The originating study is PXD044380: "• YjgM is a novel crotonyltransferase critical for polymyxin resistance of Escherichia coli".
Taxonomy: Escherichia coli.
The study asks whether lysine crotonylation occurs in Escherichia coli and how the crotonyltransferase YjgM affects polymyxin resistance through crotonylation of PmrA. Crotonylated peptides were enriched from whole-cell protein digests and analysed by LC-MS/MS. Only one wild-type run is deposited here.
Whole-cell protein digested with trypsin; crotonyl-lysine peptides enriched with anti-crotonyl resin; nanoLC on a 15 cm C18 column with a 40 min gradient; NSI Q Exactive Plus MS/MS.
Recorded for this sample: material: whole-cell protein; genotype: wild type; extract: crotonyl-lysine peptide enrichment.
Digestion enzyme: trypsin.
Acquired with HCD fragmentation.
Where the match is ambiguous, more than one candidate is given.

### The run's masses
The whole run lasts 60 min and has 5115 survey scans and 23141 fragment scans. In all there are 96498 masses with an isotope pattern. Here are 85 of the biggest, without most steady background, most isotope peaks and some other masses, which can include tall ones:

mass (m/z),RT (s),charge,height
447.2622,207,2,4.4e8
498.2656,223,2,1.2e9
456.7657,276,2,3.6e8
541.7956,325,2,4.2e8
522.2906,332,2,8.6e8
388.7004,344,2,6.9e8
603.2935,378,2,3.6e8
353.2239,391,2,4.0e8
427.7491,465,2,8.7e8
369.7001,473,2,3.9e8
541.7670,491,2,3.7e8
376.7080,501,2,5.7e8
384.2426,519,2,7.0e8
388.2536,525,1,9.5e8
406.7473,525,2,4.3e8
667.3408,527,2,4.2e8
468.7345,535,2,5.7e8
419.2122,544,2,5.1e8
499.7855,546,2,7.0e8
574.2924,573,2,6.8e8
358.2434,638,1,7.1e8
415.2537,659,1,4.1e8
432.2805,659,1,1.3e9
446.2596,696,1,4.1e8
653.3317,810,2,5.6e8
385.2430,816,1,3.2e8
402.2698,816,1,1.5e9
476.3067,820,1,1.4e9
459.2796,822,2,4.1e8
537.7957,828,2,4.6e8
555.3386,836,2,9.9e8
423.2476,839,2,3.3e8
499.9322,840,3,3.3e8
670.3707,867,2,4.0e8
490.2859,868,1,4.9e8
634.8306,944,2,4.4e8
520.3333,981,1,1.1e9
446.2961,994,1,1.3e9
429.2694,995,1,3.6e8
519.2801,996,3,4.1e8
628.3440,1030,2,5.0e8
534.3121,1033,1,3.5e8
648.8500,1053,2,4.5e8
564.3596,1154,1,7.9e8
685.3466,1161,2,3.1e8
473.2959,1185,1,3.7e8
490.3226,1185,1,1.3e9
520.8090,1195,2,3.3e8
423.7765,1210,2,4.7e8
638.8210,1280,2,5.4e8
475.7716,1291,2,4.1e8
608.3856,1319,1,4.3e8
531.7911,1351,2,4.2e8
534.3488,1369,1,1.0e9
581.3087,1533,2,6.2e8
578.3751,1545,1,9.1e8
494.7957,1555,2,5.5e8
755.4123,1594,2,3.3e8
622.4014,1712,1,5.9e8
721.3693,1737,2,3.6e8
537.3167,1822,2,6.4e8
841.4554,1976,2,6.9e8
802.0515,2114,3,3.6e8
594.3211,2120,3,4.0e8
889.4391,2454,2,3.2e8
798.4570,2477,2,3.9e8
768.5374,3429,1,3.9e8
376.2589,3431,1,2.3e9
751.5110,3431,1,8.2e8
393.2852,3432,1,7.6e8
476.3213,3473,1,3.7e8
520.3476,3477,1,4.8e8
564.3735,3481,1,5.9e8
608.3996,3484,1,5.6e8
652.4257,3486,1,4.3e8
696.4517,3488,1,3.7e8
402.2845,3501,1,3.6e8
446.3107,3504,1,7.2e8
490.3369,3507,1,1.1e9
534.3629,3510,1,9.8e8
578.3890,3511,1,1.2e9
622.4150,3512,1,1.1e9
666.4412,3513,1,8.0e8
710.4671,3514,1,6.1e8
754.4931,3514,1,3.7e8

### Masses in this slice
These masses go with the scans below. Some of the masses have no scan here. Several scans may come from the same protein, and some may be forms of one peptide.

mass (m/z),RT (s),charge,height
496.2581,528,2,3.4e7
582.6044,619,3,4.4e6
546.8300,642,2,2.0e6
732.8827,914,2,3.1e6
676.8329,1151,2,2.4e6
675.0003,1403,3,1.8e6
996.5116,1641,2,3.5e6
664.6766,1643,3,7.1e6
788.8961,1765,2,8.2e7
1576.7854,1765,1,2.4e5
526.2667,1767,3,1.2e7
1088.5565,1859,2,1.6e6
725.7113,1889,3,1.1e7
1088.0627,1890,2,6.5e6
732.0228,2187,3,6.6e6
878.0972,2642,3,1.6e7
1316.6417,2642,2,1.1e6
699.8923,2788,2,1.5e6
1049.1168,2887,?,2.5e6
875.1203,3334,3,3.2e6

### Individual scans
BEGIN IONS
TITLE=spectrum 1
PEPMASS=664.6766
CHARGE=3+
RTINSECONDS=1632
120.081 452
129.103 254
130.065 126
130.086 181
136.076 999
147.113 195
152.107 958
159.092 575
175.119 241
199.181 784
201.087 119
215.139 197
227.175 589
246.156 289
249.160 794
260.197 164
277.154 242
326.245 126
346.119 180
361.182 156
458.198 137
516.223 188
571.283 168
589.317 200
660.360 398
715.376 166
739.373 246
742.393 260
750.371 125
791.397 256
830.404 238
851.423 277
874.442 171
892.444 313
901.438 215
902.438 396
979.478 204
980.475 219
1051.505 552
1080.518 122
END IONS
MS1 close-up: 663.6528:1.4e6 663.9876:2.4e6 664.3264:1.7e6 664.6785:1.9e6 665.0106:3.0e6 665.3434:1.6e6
Suggested sequence: IIVAC(+57.02)GGAVATSTMAAEEIK
Reliability: near certain, 99%
From: PTS system galactitol-specific EIIB component (gatB, P37188)
Fragment assignments: 147.113 = y1; 260.197 = y2; 589.317 = y5; 660.360 = y6; 791.397 = y7; 892.444 = y8; 979.478 = y9; 1080.518 = y10; 227.175 = b2; 326.245 = b3; 742.393 = b8; 129.103 = y1-H2O; 130.086 = y1-NH3; 874.442 = y8-H2O; 199.181 = a2; 346.119 = int(AC(+57.02)GG); 980.475 = y9 13C

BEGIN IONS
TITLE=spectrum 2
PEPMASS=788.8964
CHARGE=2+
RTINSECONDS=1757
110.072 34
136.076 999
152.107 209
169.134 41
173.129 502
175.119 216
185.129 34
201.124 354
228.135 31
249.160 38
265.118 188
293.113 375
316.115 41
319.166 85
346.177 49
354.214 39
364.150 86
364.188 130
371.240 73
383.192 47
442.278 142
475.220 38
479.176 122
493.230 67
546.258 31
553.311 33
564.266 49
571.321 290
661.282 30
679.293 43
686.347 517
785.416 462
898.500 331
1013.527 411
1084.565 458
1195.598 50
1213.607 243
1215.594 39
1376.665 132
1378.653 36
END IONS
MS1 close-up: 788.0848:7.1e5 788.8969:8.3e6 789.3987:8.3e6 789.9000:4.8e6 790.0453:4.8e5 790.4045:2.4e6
Suggested sequence: SLYEADLVDEAK(+68.03)R
Reliability: near certain, 99%
From: Phosphoglycerate kinase (pgk, P0A799)
Fragment assignments: 175.119 = y1; 371.240 = y2; 442.278 = y3; 571.321 = y4; 686.347 = y5; 785.416 = y6; 898.500 = y7; 1013.527 = y8; 1084.565 = y9; 1213.607 = y10; 1376.665 = y11; 201.124 = b2; 364.188 = b3; 493.230 = b4; 564.266 = b5; 679.293 = b6; 354.214 = y2-NH3; 553.311 = y4-H2O; 1195.598 = y10-H2O; 346.177 = b3-H2O; 475.220 = b4-H2O; 546.258 = b5-H2O; 661.282 = b6-H2O; 173.129 = a2; 265.118 = int(YE-CO); 293.113 = int(YE); 316.115 = int(EAD); 364.150 = int(YEA); 479.176 = int(YEAD); 136.076 = Y immonium

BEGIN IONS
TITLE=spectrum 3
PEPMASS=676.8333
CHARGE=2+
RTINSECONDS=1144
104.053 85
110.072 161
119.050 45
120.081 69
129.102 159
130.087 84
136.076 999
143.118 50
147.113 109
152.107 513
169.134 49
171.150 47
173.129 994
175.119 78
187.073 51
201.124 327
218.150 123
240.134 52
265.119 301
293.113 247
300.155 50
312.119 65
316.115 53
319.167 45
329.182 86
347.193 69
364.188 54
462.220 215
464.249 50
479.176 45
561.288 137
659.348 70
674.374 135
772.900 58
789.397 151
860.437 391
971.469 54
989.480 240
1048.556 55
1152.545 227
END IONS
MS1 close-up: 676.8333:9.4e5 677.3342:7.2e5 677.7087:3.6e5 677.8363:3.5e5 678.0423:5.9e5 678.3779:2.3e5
Against scan 2, this peptide measures about 224.13 Da lighter. Recurring here: that scan's b2 and b3. Shifted by that mass: that scan's y2 to 147.113 (y1 here), y3 to 218.150 (y2 here), y4 to 347.193 (y3 here), y5 to 462.220 (y4 here), y6 to 561.288 (y5 here).
Suggested sequence: SLYEADLVDEAK
Reliability: near certain, 99%
From: Phosphoglycerate kinase (pgk, P0A799)
Fragment assignments: 147.113 = y1; 218.150 = y2; 347.193 = y3; 462.220 = y4; 561.288 = y5; 674.374 = y6; 789.397 = y7; 860.437 = y8; 989.480 = y9; 1152.545 = y10; 201.124 = b2; 364.188 = b3; 129.102 = y1-H2O; 130.087 = y1-NH3; 329.182 = y3-H2O; 971.469 = y9-H2O; 173.129 = a2; 187.073 = int(AD); 265.119 = int(YE-CO); 293.113 = int(YE); 300.155 = int(ADL); 316.115 = int(EAD); 479.176 = int(YEAD); 136.076 = Y immonium

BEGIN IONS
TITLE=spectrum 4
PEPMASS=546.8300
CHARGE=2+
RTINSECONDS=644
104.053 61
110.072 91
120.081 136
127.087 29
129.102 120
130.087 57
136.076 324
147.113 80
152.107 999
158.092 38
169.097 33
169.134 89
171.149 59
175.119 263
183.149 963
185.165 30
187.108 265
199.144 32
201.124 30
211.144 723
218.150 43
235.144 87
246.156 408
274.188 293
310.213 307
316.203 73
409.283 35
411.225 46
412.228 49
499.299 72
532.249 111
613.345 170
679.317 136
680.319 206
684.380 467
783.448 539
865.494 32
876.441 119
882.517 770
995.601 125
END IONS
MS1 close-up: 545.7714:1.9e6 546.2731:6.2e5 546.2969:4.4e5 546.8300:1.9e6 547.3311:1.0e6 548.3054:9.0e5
Suggested sequence: PIVVANGK(+68.03)AR
Reliability: very likely, 90%
From: Uncharacterized protein YfgD (yfgD, P76569)
Fragment assignments: 175.119 = y1; 246.156 = y2; 499.299 = y4; 613.345 = y5; 684.380 = y6; 783.448 = y7; 882.517 = y8; 995.601 = y9; 211.144 = b2; 310.213 = b3; 409.283 = b4; 158.092 = y1-NH3; 865.494 = y8-NH3; 183.149 = a2; 171.149 = int(VV-CO); 199.144 = int(VV)

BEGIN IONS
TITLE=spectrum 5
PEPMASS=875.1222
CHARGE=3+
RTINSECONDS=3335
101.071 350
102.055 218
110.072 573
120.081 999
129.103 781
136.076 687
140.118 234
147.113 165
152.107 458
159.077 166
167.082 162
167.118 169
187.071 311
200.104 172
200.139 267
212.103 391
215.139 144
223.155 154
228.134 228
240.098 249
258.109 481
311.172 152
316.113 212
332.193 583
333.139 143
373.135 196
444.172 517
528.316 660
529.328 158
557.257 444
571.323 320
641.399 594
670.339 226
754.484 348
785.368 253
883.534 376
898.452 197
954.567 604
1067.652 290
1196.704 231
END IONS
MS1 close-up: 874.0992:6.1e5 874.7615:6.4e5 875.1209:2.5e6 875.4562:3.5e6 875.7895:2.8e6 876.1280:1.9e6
Suggested sequence: ADEQILDIGDASAQELAEILK(+68.03)NAK
Reliability: near certain, 99%
From: Phosphoglycerate kinase (pgk, P0A799)
Fragment assignments: 147.113 = y1; 332.193 = y3; 528.316 = y4; 641.399 = y5; 754.484 = y6; 883.534 = y7; 954.567 = y8; 1067.652 = y9; 1196.704 = y10; 187.071 = b2; 316.113 = b3; 444.172 = b4; 557.257 = b5; 670.339 = b6; 785.368 = b7; 898.452 = b8; 129.103 = y1-H2O; 200.139 = y2-H2O; 159.077 = a2; 200.104 = int(AQ); 240.098 = int(EQ-H2O); 258.109 = int(EQ); 311.172 = int(K(+68.03)N); 373.135 = int(DEQ); 101.071 = Q immonium; 102.055 = E immonium

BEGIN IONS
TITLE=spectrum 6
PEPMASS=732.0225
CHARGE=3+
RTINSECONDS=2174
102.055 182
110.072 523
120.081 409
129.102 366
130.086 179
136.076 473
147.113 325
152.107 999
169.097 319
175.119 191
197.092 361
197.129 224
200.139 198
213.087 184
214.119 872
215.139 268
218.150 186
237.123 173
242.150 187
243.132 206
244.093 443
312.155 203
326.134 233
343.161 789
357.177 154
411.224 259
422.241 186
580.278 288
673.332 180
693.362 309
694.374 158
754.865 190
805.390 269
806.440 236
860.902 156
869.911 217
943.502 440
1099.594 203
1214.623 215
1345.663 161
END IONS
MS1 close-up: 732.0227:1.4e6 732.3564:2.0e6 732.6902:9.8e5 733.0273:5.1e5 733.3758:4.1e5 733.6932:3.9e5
Suggested sequence: VNEIETYMDGVHLIC(+57.02)TTAK
Reliability: near certain, 99%
From: PTS system galactitol-specific EIIB component (gatB, P37188)
Fragment assignments: 147.113 = y1; 218.150 = y2; 580.278 = y5; 693.362 = y6; 806.440 = y7; 943.502 = y8; 1099.594 = y10; 1214.623 = y11; 1345.663 = y12; 673.332 = y12²⁺; 754.865 = y13²⁺; 805.390 = y14²⁺; 869.911 = y15²⁺; 214.119 = b2; 343.161 = b3; 129.102 = y1-H2O; 130.086 = y1-NH3; 200.139 = y2-H2O; 860.902 = y15-H2O²⁺; 197.092 = b2-NH3; 326.134 = b3-NH3; 215.139 = int(EI-CO); 243.132 = int(EI); 244.093 = int(NE); 357.177 = int(NEI); 102.055 = E immonium; 110.072 = H immonium; 136.076 = Y immonium

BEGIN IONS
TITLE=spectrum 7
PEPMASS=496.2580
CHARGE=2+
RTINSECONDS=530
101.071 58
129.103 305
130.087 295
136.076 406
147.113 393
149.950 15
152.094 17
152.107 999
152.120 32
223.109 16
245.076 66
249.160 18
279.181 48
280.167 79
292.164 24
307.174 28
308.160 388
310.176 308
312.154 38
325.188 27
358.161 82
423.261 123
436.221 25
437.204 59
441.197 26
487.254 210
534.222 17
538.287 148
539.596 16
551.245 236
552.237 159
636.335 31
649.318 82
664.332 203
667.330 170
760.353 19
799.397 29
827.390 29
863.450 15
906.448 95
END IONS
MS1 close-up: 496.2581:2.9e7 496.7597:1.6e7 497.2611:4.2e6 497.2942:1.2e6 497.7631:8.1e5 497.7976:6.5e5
Suggested sequence: QK(+68.03)EDLYK
Reliability: near certain, 99%
From: Uncharacterized protein YfgD (yfgD, P76569)
Fragment assignments: 147.113 = y1; 310.176 = y2; 423.261 = y3; 538.287 = y4; 667.330 = y5; 863.450 = y6; 325.188 = b2; 129.103 = y1-H2O; 130.087 = y1-NH3; 292.164 = y2-H2O; 649.318 = y5-H2O; 307.174 = b2-H2O; 308.160 = b2-NH3; 436.221 = b3-H2O; 437.204 = b3-NH3; 551.245 = b4-H2O; 664.332 = b5-H2O; 827.390 = b6-H2O; 101.071 = a1; 487.254 = precursor-H2O²⁺; 245.076 = int(ED); 358.161 = int(EDL); 441.197 = int(K(+68.03)ED); 136.076 = Y immonium

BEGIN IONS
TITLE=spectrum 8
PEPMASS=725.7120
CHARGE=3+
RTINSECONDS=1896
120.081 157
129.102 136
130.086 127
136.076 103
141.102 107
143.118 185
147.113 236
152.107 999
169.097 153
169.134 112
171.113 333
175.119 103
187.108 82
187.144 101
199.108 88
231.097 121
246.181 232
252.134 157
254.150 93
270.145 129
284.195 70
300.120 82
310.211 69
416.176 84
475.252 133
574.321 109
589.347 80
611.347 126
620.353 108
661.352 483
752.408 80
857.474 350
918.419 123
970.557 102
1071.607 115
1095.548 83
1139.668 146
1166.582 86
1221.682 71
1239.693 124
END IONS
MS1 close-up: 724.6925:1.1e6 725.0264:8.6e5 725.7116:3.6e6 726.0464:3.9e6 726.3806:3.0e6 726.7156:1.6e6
Suggested sequence: VATEFSETAPATLK(+68.03)SVNDVK
Reliability: near certain, 99%
From: Phosphoglycerate kinase (pgk, P0A799)
Fragment assignments: 147.113 = y1; 246.181 = y2; 475.252 = y4; 574.321 = y5; 661.352 = y6; 857.474 = y7; 970.557 = y8; 1071.607 = y9; 1239.693 = y11; 620.353 = y11²⁺; 171.113 = b2; 129.102 = y1-H2O; 130.086 = y1-NH3; 1221.682 = y11-H2O; 611.347 = y11-H2O²⁺; 254.150 = b3-H2O; 918.419 = b9-H2O; 143.118 = a2; 141.102 = int(AP-CO); 169.097 = int(AP); 187.108 = int(SV); 231.097 = int(TE); 252.134 = int(TAP-H2O); 270.145 = int(TAP); 310.211 = int(LK(+68.03)); 416.176 = int(SVND); 120.081 = F immonium

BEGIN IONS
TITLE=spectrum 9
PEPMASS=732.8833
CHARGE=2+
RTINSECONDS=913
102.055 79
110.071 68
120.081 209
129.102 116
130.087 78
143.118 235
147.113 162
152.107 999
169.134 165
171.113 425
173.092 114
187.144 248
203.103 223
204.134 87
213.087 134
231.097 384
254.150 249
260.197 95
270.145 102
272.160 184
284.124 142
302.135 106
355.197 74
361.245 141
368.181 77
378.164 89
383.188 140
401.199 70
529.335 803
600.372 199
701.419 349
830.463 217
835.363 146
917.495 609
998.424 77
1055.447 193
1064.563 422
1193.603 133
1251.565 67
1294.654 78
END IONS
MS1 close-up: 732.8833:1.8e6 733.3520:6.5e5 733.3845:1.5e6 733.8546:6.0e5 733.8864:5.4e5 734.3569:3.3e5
Against scan 8, this peptide measures about 710.36 Da lighter. Recurring here: scan 8's b2 and y1. Shifted by that mass: scan 8's y8 to 260.197 (y2 here), y9 to 361.245 (y3 here), y11 to 529.335 (y5 here).
Suggested sequence: VATEFSETAPATLK
Reliability: near certain, 99%
From: Phosphoglycerate kinase (pgk, P0A799)
Fragment assignments: 147.113 = y1; 260.197 = y2; 361.245 = y3; 529.335 = y5; 600.372 = y6; 701.419 = y7; 830.463 = y8; 917.495 = y9; 1064.563 = y10; 1193.603 = y11; 1294.654 = y12; 171.113 = b2; 272.160 = b3; 401.199 = b4; 129.102 = y1-H2O; 130.087 = y1-NH3; 254.150 = b3-H2O; 383.188 = b4-H2O; 143.118 = a2; 173.092 = int(AT); 203.103 = int(TE-CO); 213.087 = int(TE-H2O); 231.097 = int(TE); 270.145 = int(TAP); 284.124 = int(ATE-H2O); 302.135 = int(ATE); 378.164 = int(TEF); 102.055 = E immonium; 120.081 = F immonium

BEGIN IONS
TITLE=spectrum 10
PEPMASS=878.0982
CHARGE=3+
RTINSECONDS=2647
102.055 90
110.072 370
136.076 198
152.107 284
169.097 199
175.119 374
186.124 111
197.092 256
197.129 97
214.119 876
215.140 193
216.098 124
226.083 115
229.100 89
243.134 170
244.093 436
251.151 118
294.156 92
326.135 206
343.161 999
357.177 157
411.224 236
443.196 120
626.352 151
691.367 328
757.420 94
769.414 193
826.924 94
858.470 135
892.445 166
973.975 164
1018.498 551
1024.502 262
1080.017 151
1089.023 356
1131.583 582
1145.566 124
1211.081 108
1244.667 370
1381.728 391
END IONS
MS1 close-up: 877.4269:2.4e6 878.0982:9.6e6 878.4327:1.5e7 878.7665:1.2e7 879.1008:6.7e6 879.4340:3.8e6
Relative to scan 6, the neutral mass is about 438.23 Da heavier. Shared peaks include scan 6's b2 and b3. Shifted by that mass, divided by the ion's charge: that scan's y5 to 1018.498 (y8 here), y6 to 1131.583 (y9 here), y7 to 1244.667 (y10 here), y8 to 1381.728 (y11 here), y12²⁺ to 892.445 (y15²⁺ here).
Suggested sequence: VNEIETYMDGVHLIC(+57.02)TTAK(+68.03)VDR
Reliability: near certain, 99%
From: PTS system galactitol-specific EIIB component (gatB, P37188)
Fragment assignments: 175.119 = y1; 757.420 = y6; 858.470 = y7; 1018.498 = y8; 1131.583 = y9; 1244.667 = y10; 1381.728 = y11; 691.367 = y11²⁺; 769.414 = y13²⁺; 826.924 = y14²⁺; 892.445 = y15²⁺; 973.975 = y16²⁺; 1024.502 = y17²⁺; 1089.023 = y18²⁺; 1145.566 = y19²⁺; 214.119 = b2; 343.161 = b3; 1080.017 = y18-H2O²⁺; 197.092 = b2-NH3; 326.135 = b3-NH3; 186.124 = a2; 215.140 = int(EI-CO); 216.098 = int(NE-CO); 226.083 = int(NE-H2O); 243.134 = int(EI); 244.093 = int(NE); 251.151 = int(HL); 294.156 = int(GVH); 357.177 = int(NEI); 411.224 = int(K(+68.03)VD); 102.055 = E immonium; 110.072 = H immonium; 136.076 = Y immonium

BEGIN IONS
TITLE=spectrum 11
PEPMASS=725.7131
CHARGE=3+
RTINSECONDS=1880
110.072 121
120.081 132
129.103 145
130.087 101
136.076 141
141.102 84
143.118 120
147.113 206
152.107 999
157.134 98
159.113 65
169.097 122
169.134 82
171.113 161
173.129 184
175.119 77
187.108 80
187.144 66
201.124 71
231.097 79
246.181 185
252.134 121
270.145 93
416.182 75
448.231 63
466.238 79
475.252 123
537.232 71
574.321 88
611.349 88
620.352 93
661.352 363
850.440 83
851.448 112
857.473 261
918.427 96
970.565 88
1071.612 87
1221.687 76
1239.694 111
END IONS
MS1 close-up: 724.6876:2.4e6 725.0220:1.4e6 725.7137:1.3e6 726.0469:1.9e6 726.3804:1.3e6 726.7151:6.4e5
Same precursor as scan 8 and at about the same time. Shared peaks include that scan's y4, y5, y6, y7, y8, y9, y11 and y11²⁺.
Suggested sequence: VATEFSETAPATLK(+68.03)SVNDVK
Reliability: near certain, 99%
From: Phosphoglycerate kinase (pgk, P0A799)
Fragment assignments: 147.113 = y1; 246.181 = y2; 475.252 = y4; 574.321 = y5; 661.352 = y6; 857.473 = y7; 970.565 = y8; 1071.612 = y9; 1239.694 = y11; 620.352 = y11²⁺; 171.113 = b2; 129.103 = y1-H2O; 130.087 = y1-NH3; 1221.687 = y11-H2O; 611.349 = y11-H2O²⁺; 918.427 = b9-H2O; 143.118 = a2; 141.102 = int(AP-CO); 159.113 = int(SV-CO); 169.097 = int(AP); 187.108 = int(SV); 231.097 = int(TE); 252.134 = int(TAP-H2O); 270.145 = int(TAP); 120.081 = F immonium

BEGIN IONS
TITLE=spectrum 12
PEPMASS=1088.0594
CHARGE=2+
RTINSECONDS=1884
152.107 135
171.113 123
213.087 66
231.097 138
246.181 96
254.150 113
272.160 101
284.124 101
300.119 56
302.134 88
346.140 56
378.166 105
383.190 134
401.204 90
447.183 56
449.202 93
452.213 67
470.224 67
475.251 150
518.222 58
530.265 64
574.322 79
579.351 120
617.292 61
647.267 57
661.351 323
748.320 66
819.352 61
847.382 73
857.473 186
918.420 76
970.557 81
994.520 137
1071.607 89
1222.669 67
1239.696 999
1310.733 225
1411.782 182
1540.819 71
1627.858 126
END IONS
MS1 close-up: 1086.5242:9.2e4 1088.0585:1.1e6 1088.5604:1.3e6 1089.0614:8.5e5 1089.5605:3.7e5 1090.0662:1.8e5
The same neutral mass as scan 8, in a different charge state and at about the same time. The peaks in common include scan 8's y2, y4, y5, y6, y7, y8, y9 and y11.
Suggested sequence: VATEFSETAPATLK(+68.03)SVNDVK
Reliability: near certain, 99%
From: Phosphoglycerate kinase (pgk, P0A799)
Fragment assignments: 246.181 = y2; 475.251 = y4; 574.322 = y5; 661.351 = y6; 857.473 = y7; 970.557 = y8; 1071.607 = y9; 1239.696 = y11; 1310.733 = y12; 1411.782 = y13; 1540.819 = y14; 1627.858 = y15; 171.113 = b2; 272.160 = b3; 401.204 = b4; 1222.669 = y11-NH3; 254.150 = b3-H2O; 383.190 = b4-H2O; 530.265 = b5-H2O; 617.292 = b6-H2O; 847.382 = b8-H2O; 918.420 = b9-H2O; 213.087 = int(TE-H2O); 231.097 = int(TE); 284.124 = int(ATE-H2O); 302.134 = int(ATE); 378.166 = int(TEF); 449.202 = int(ATEF); 579.351 = int(PATLK(+68.03))

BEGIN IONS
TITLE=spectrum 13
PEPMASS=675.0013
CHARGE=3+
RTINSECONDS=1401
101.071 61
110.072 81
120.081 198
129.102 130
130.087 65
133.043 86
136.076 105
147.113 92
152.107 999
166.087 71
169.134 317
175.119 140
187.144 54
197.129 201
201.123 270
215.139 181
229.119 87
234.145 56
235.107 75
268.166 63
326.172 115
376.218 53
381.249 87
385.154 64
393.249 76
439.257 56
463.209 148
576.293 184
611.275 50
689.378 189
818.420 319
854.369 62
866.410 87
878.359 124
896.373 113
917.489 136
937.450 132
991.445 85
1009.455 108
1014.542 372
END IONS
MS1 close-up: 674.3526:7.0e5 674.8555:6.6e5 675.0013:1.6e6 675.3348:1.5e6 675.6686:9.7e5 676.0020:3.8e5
Suggested sequence: ELC(+57.02)QNHNIPVELIQC(+57.02)R
Reliability: near certain, 99%
From: PTS system galactitol-specific EIIB component (gatB, P37188)
Fragment assignments: 175.119 = y1; 463.209 = y3; 576.293 = y4; 689.378 = y5; 818.420 = y6; 917.489 = y7; 1014.542 = y8; 896.373 = b7; 1009.455 = b8; 385.154 = b3-H2O; 878.359 = b7-H2O; 991.445 = b8-H2O; 215.139 = a2; 326.172 = int(PVE); 439.257 = int(IPVE); 101.071 = Q immonium; 110.072 = H immonium; 133.043 = C(cam) immonium

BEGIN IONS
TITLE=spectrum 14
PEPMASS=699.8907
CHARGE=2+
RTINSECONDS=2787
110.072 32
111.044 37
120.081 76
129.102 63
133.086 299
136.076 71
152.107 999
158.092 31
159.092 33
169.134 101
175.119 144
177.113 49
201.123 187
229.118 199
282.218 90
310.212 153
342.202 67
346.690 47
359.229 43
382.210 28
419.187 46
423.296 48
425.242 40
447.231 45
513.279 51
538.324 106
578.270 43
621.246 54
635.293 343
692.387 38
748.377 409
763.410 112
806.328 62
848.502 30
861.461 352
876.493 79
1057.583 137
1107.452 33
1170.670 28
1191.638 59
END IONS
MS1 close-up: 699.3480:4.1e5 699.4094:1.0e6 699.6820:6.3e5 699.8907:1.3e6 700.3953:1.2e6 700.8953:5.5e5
Suggested sequence: DLLK(+68.03)ILGMNSAR
Reliability: near certain, 99%
From: Uncharacterized protein YfgD (yfgD, P76569)
Fragment assignments: 175.119 = y1; 447.231 = y4; 578.270 = y5; 635.293 = y6; 748.377 = y7; 861.461 = y8; 1057.583 = y9; 1170.670 = y10; 229.118 = b2; 342.202 = b3; 538.324 = b4; 158.092 = y1-NH3; 201.123 = a2; 282.218 = int(LK(+68.03)-CO); 310.212 = int(LK(+68.03)); 423.296 = int(LLK(+68.03))

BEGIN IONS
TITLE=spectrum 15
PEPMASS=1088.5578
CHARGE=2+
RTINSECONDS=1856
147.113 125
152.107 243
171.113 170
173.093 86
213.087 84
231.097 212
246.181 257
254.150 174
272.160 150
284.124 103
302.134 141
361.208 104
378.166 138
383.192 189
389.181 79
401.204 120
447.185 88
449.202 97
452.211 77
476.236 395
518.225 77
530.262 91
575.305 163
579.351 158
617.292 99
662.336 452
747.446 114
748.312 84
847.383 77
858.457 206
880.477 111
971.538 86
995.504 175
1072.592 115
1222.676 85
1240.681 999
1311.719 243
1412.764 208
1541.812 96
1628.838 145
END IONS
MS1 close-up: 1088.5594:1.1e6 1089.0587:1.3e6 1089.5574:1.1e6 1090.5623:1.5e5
Suggested sequence: VATEFSETAPATLK(+68.03)SVN(+0.98)DVK
Reliability: toss-up, 40%
From: Phosphoglycerate kinase (pgk, P0A799), if the peptide is right
Fragment assignments: 147.113 = y1; 246.181 = y2; 361.208 = y3; 476.236 = y4; 575.305 = y5; 662.336 = y6; 858.457 = y7; 971.538 = y8; 1072.592 = y9; 1240.681 = y11; 1311.719 = y12; 1412.764 = y13; 1541.812 = y14; 1628.838 = y15; 171.113 = b2; 272.160 = b3; 401.204 = b4; 1222.676 = y11-H2O; 254.150 = b3-H2O; 383.192 = b4-H2O; 530.262 = b5-H2O; 617.292 = b6-H2O; 847.383 = b8-H2O; 173.093 = int(AT); 213.087 = int(TE-H2O); 231.097 = int(TE); 284.124 = int(ATE-H2O); 302.134 = int(ATE); 378.166 = int(TEF); 449.202 = int(ATEF); 579.351 = int(PATLK(+68.03))

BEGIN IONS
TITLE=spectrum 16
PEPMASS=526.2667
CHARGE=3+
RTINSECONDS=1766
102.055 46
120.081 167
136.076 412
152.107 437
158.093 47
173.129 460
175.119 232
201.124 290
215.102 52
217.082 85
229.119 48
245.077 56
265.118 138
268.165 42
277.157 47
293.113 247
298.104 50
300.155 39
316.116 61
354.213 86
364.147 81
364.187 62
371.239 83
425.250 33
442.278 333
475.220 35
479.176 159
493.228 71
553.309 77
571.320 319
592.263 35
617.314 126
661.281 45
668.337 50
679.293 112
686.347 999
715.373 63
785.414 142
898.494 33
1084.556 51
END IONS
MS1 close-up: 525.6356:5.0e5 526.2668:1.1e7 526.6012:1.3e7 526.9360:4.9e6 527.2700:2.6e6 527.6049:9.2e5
Same neutral mass as scan 2, at another charge and at about the same time. Shared peaks include scan 2's y1, y2, y3, y4, y5, y6, y7 and y9.
Suggested sequence: SLYEADLVDEAK(+68.03)R
Reliability: near certain, 99%
From: Phosphoglycerate kinase (pgk, P0A799)
Fragment assignments: 175.119 = y1; 371.239 = y2; 442.278 = y3; 571.320 = y4; 686.347 = y5; 785.414 = y6; 898.494 = y7; 1084.556 = y9; 201.124 = b2; 364.187 = b3; 493.228 = b4; 679.293 = b6; 158.093 = y1-NH3; 354.213 = y2-NH3; 425.250 = y3-NH3; 553.309 = y4-H2O; 277.157 = y4-H2O²⁺; 668.337 = y5-H2O; 475.220 = b4-H2O; 661.281 = b6-H2O; 173.129 = a2; 215.102 = int(VD); 217.082 = int(DE-CO); 229.119 = int(DL); 245.077 = int(DE); 265.118 = int(YE-CO); 268.165 = int(AK(+68.03)); 293.113 = int(YE); 298.104 = int(EAD-H2O); 300.155 = int(ADL); 316.116 = int(EAD); 479.176 = int(YEAD); 102.055 = E immonium; 136.076 = Y immonium

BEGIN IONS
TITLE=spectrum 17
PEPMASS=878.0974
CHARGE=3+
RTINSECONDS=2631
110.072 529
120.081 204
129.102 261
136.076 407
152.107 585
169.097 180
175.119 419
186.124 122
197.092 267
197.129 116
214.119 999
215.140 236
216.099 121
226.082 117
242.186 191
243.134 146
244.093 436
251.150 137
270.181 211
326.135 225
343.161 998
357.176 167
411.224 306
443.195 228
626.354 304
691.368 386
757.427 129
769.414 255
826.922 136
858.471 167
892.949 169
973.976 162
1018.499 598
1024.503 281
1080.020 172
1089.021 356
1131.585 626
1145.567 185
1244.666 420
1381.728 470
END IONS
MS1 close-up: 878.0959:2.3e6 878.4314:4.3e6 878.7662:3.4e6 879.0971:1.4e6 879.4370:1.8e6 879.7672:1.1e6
The same precursor as scan 10 and at about the same time. Recurring here: that scan's y11, y11²⁺, y13²⁺, y14²⁺, y16²⁺, y17²⁺, y18²⁺ and y19²⁺.
Suggested sequence: VNEIETYMDGVHLIC(+57.02)TTAK(+68.03)VDR
Reliability: near certain, 99%
From: PTS system galactitol-specific EIIB component (gatB, P37188)
Fragment assignments: 175.119 = y1; 757.427 = y6; 858.471 = y7; 1018.499 = y8; 1131.585 = y9; 1244.666 = y10; 1381.728 = y11; 691.368 = y11²⁺; 769.414 = y13²⁺; 826.922 = y14²⁺; 973.976 = y16²⁺; 1024.503 = y17²⁺; 1089.021 = y18²⁺; 1145.567 = y19²⁺; 214.119 = b2; 343.161 = b3; 1080.020 = y18-H2O²⁺; 197.092 = b2-NH3; 326.135 = b3-NH3; 186.124 = a2; 215.140 = int(EI-CO); 216.099 = int(NE-CO); 226.082 = int(NE-H2O); 243.134 = int(EI); 244.093 = int(NE); 251.150 = int(HL); 357.176 = int(NEI); 411.224 = int(K(+68.03)VD); 110.072 = H immonium; 136.076 = Y immonium

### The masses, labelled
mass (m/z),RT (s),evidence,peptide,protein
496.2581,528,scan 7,QK(+68.03)EDLYK,yfgD
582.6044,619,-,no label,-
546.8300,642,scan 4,PIVVANGK(+68.03)AR,yfgD
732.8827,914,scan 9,VATEFSETAPATLK,pgk
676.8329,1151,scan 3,SLYEADLVDEAK,pgk
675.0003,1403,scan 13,ELC(+57.02)QNHNIPVELIQC(+57.02)R,gatB
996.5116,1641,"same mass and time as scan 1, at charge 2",IIVAC(+57.02)GGAVATSTMAAEEIK,gatB
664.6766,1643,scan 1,IIVAC(+57.02)GGAVATSTMAAEEIK,gatB
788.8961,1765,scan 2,SLYEADLVDEAK(+68.03)R,pgk
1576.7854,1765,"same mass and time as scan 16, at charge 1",SLYEADLVDEAK(+68.03)R,pgk
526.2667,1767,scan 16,SLYEADLVDEAK(+68.03)R,pgk
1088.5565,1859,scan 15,VATEFSETAPATLK(+68.03)SVN(+0.98)DVK (only a guess),"pgk, if the peptide is right"
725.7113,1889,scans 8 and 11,VATEFSETAPATLK(+68.03)SVNDVK,pgk
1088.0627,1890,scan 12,VATEFSETAPATLK(+68.03)SVNDVK,pgk
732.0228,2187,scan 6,VNEIETYMDGVHLIC(+57.02)TTAK,gatB
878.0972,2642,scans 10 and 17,VNEIETYMDGVHLIC(+57.02)TTAK(+68.03)VDR,gatB
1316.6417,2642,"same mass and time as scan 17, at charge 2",VNEIETYMDGVHLIC(+57.02)TTAK(+68.03)VDR,gatB
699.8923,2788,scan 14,DLLK(+68.03)ILGMNSAR,yfgD
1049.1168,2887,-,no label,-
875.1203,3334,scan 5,ADEQILDIGDASAQELAEILK(+68.03)NAK,pgk

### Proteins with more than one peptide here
- Scans 1, 6, 10, 13 and 17: 4 peptides of PTS system galactitol-specific EIIB component (gatB, P37188). These scans cover residues 5-62 of its 94 residues.
- Scans 2, 3, 5, 8, 9, 11, 12 and 16: 5 peptides of Phosphoglycerate kinase (pgk, P0A799). These scans cover residues 232-244 and 259-302 of its 387 residues. Scan 15 may belong here too.
- Scans 4, 7 and 14: 3 peptides of Uncharacterized protein YfgD (yfgD, P76569). These scans cover residues 47-58, 63-69 and 97-106 of its 119 residues.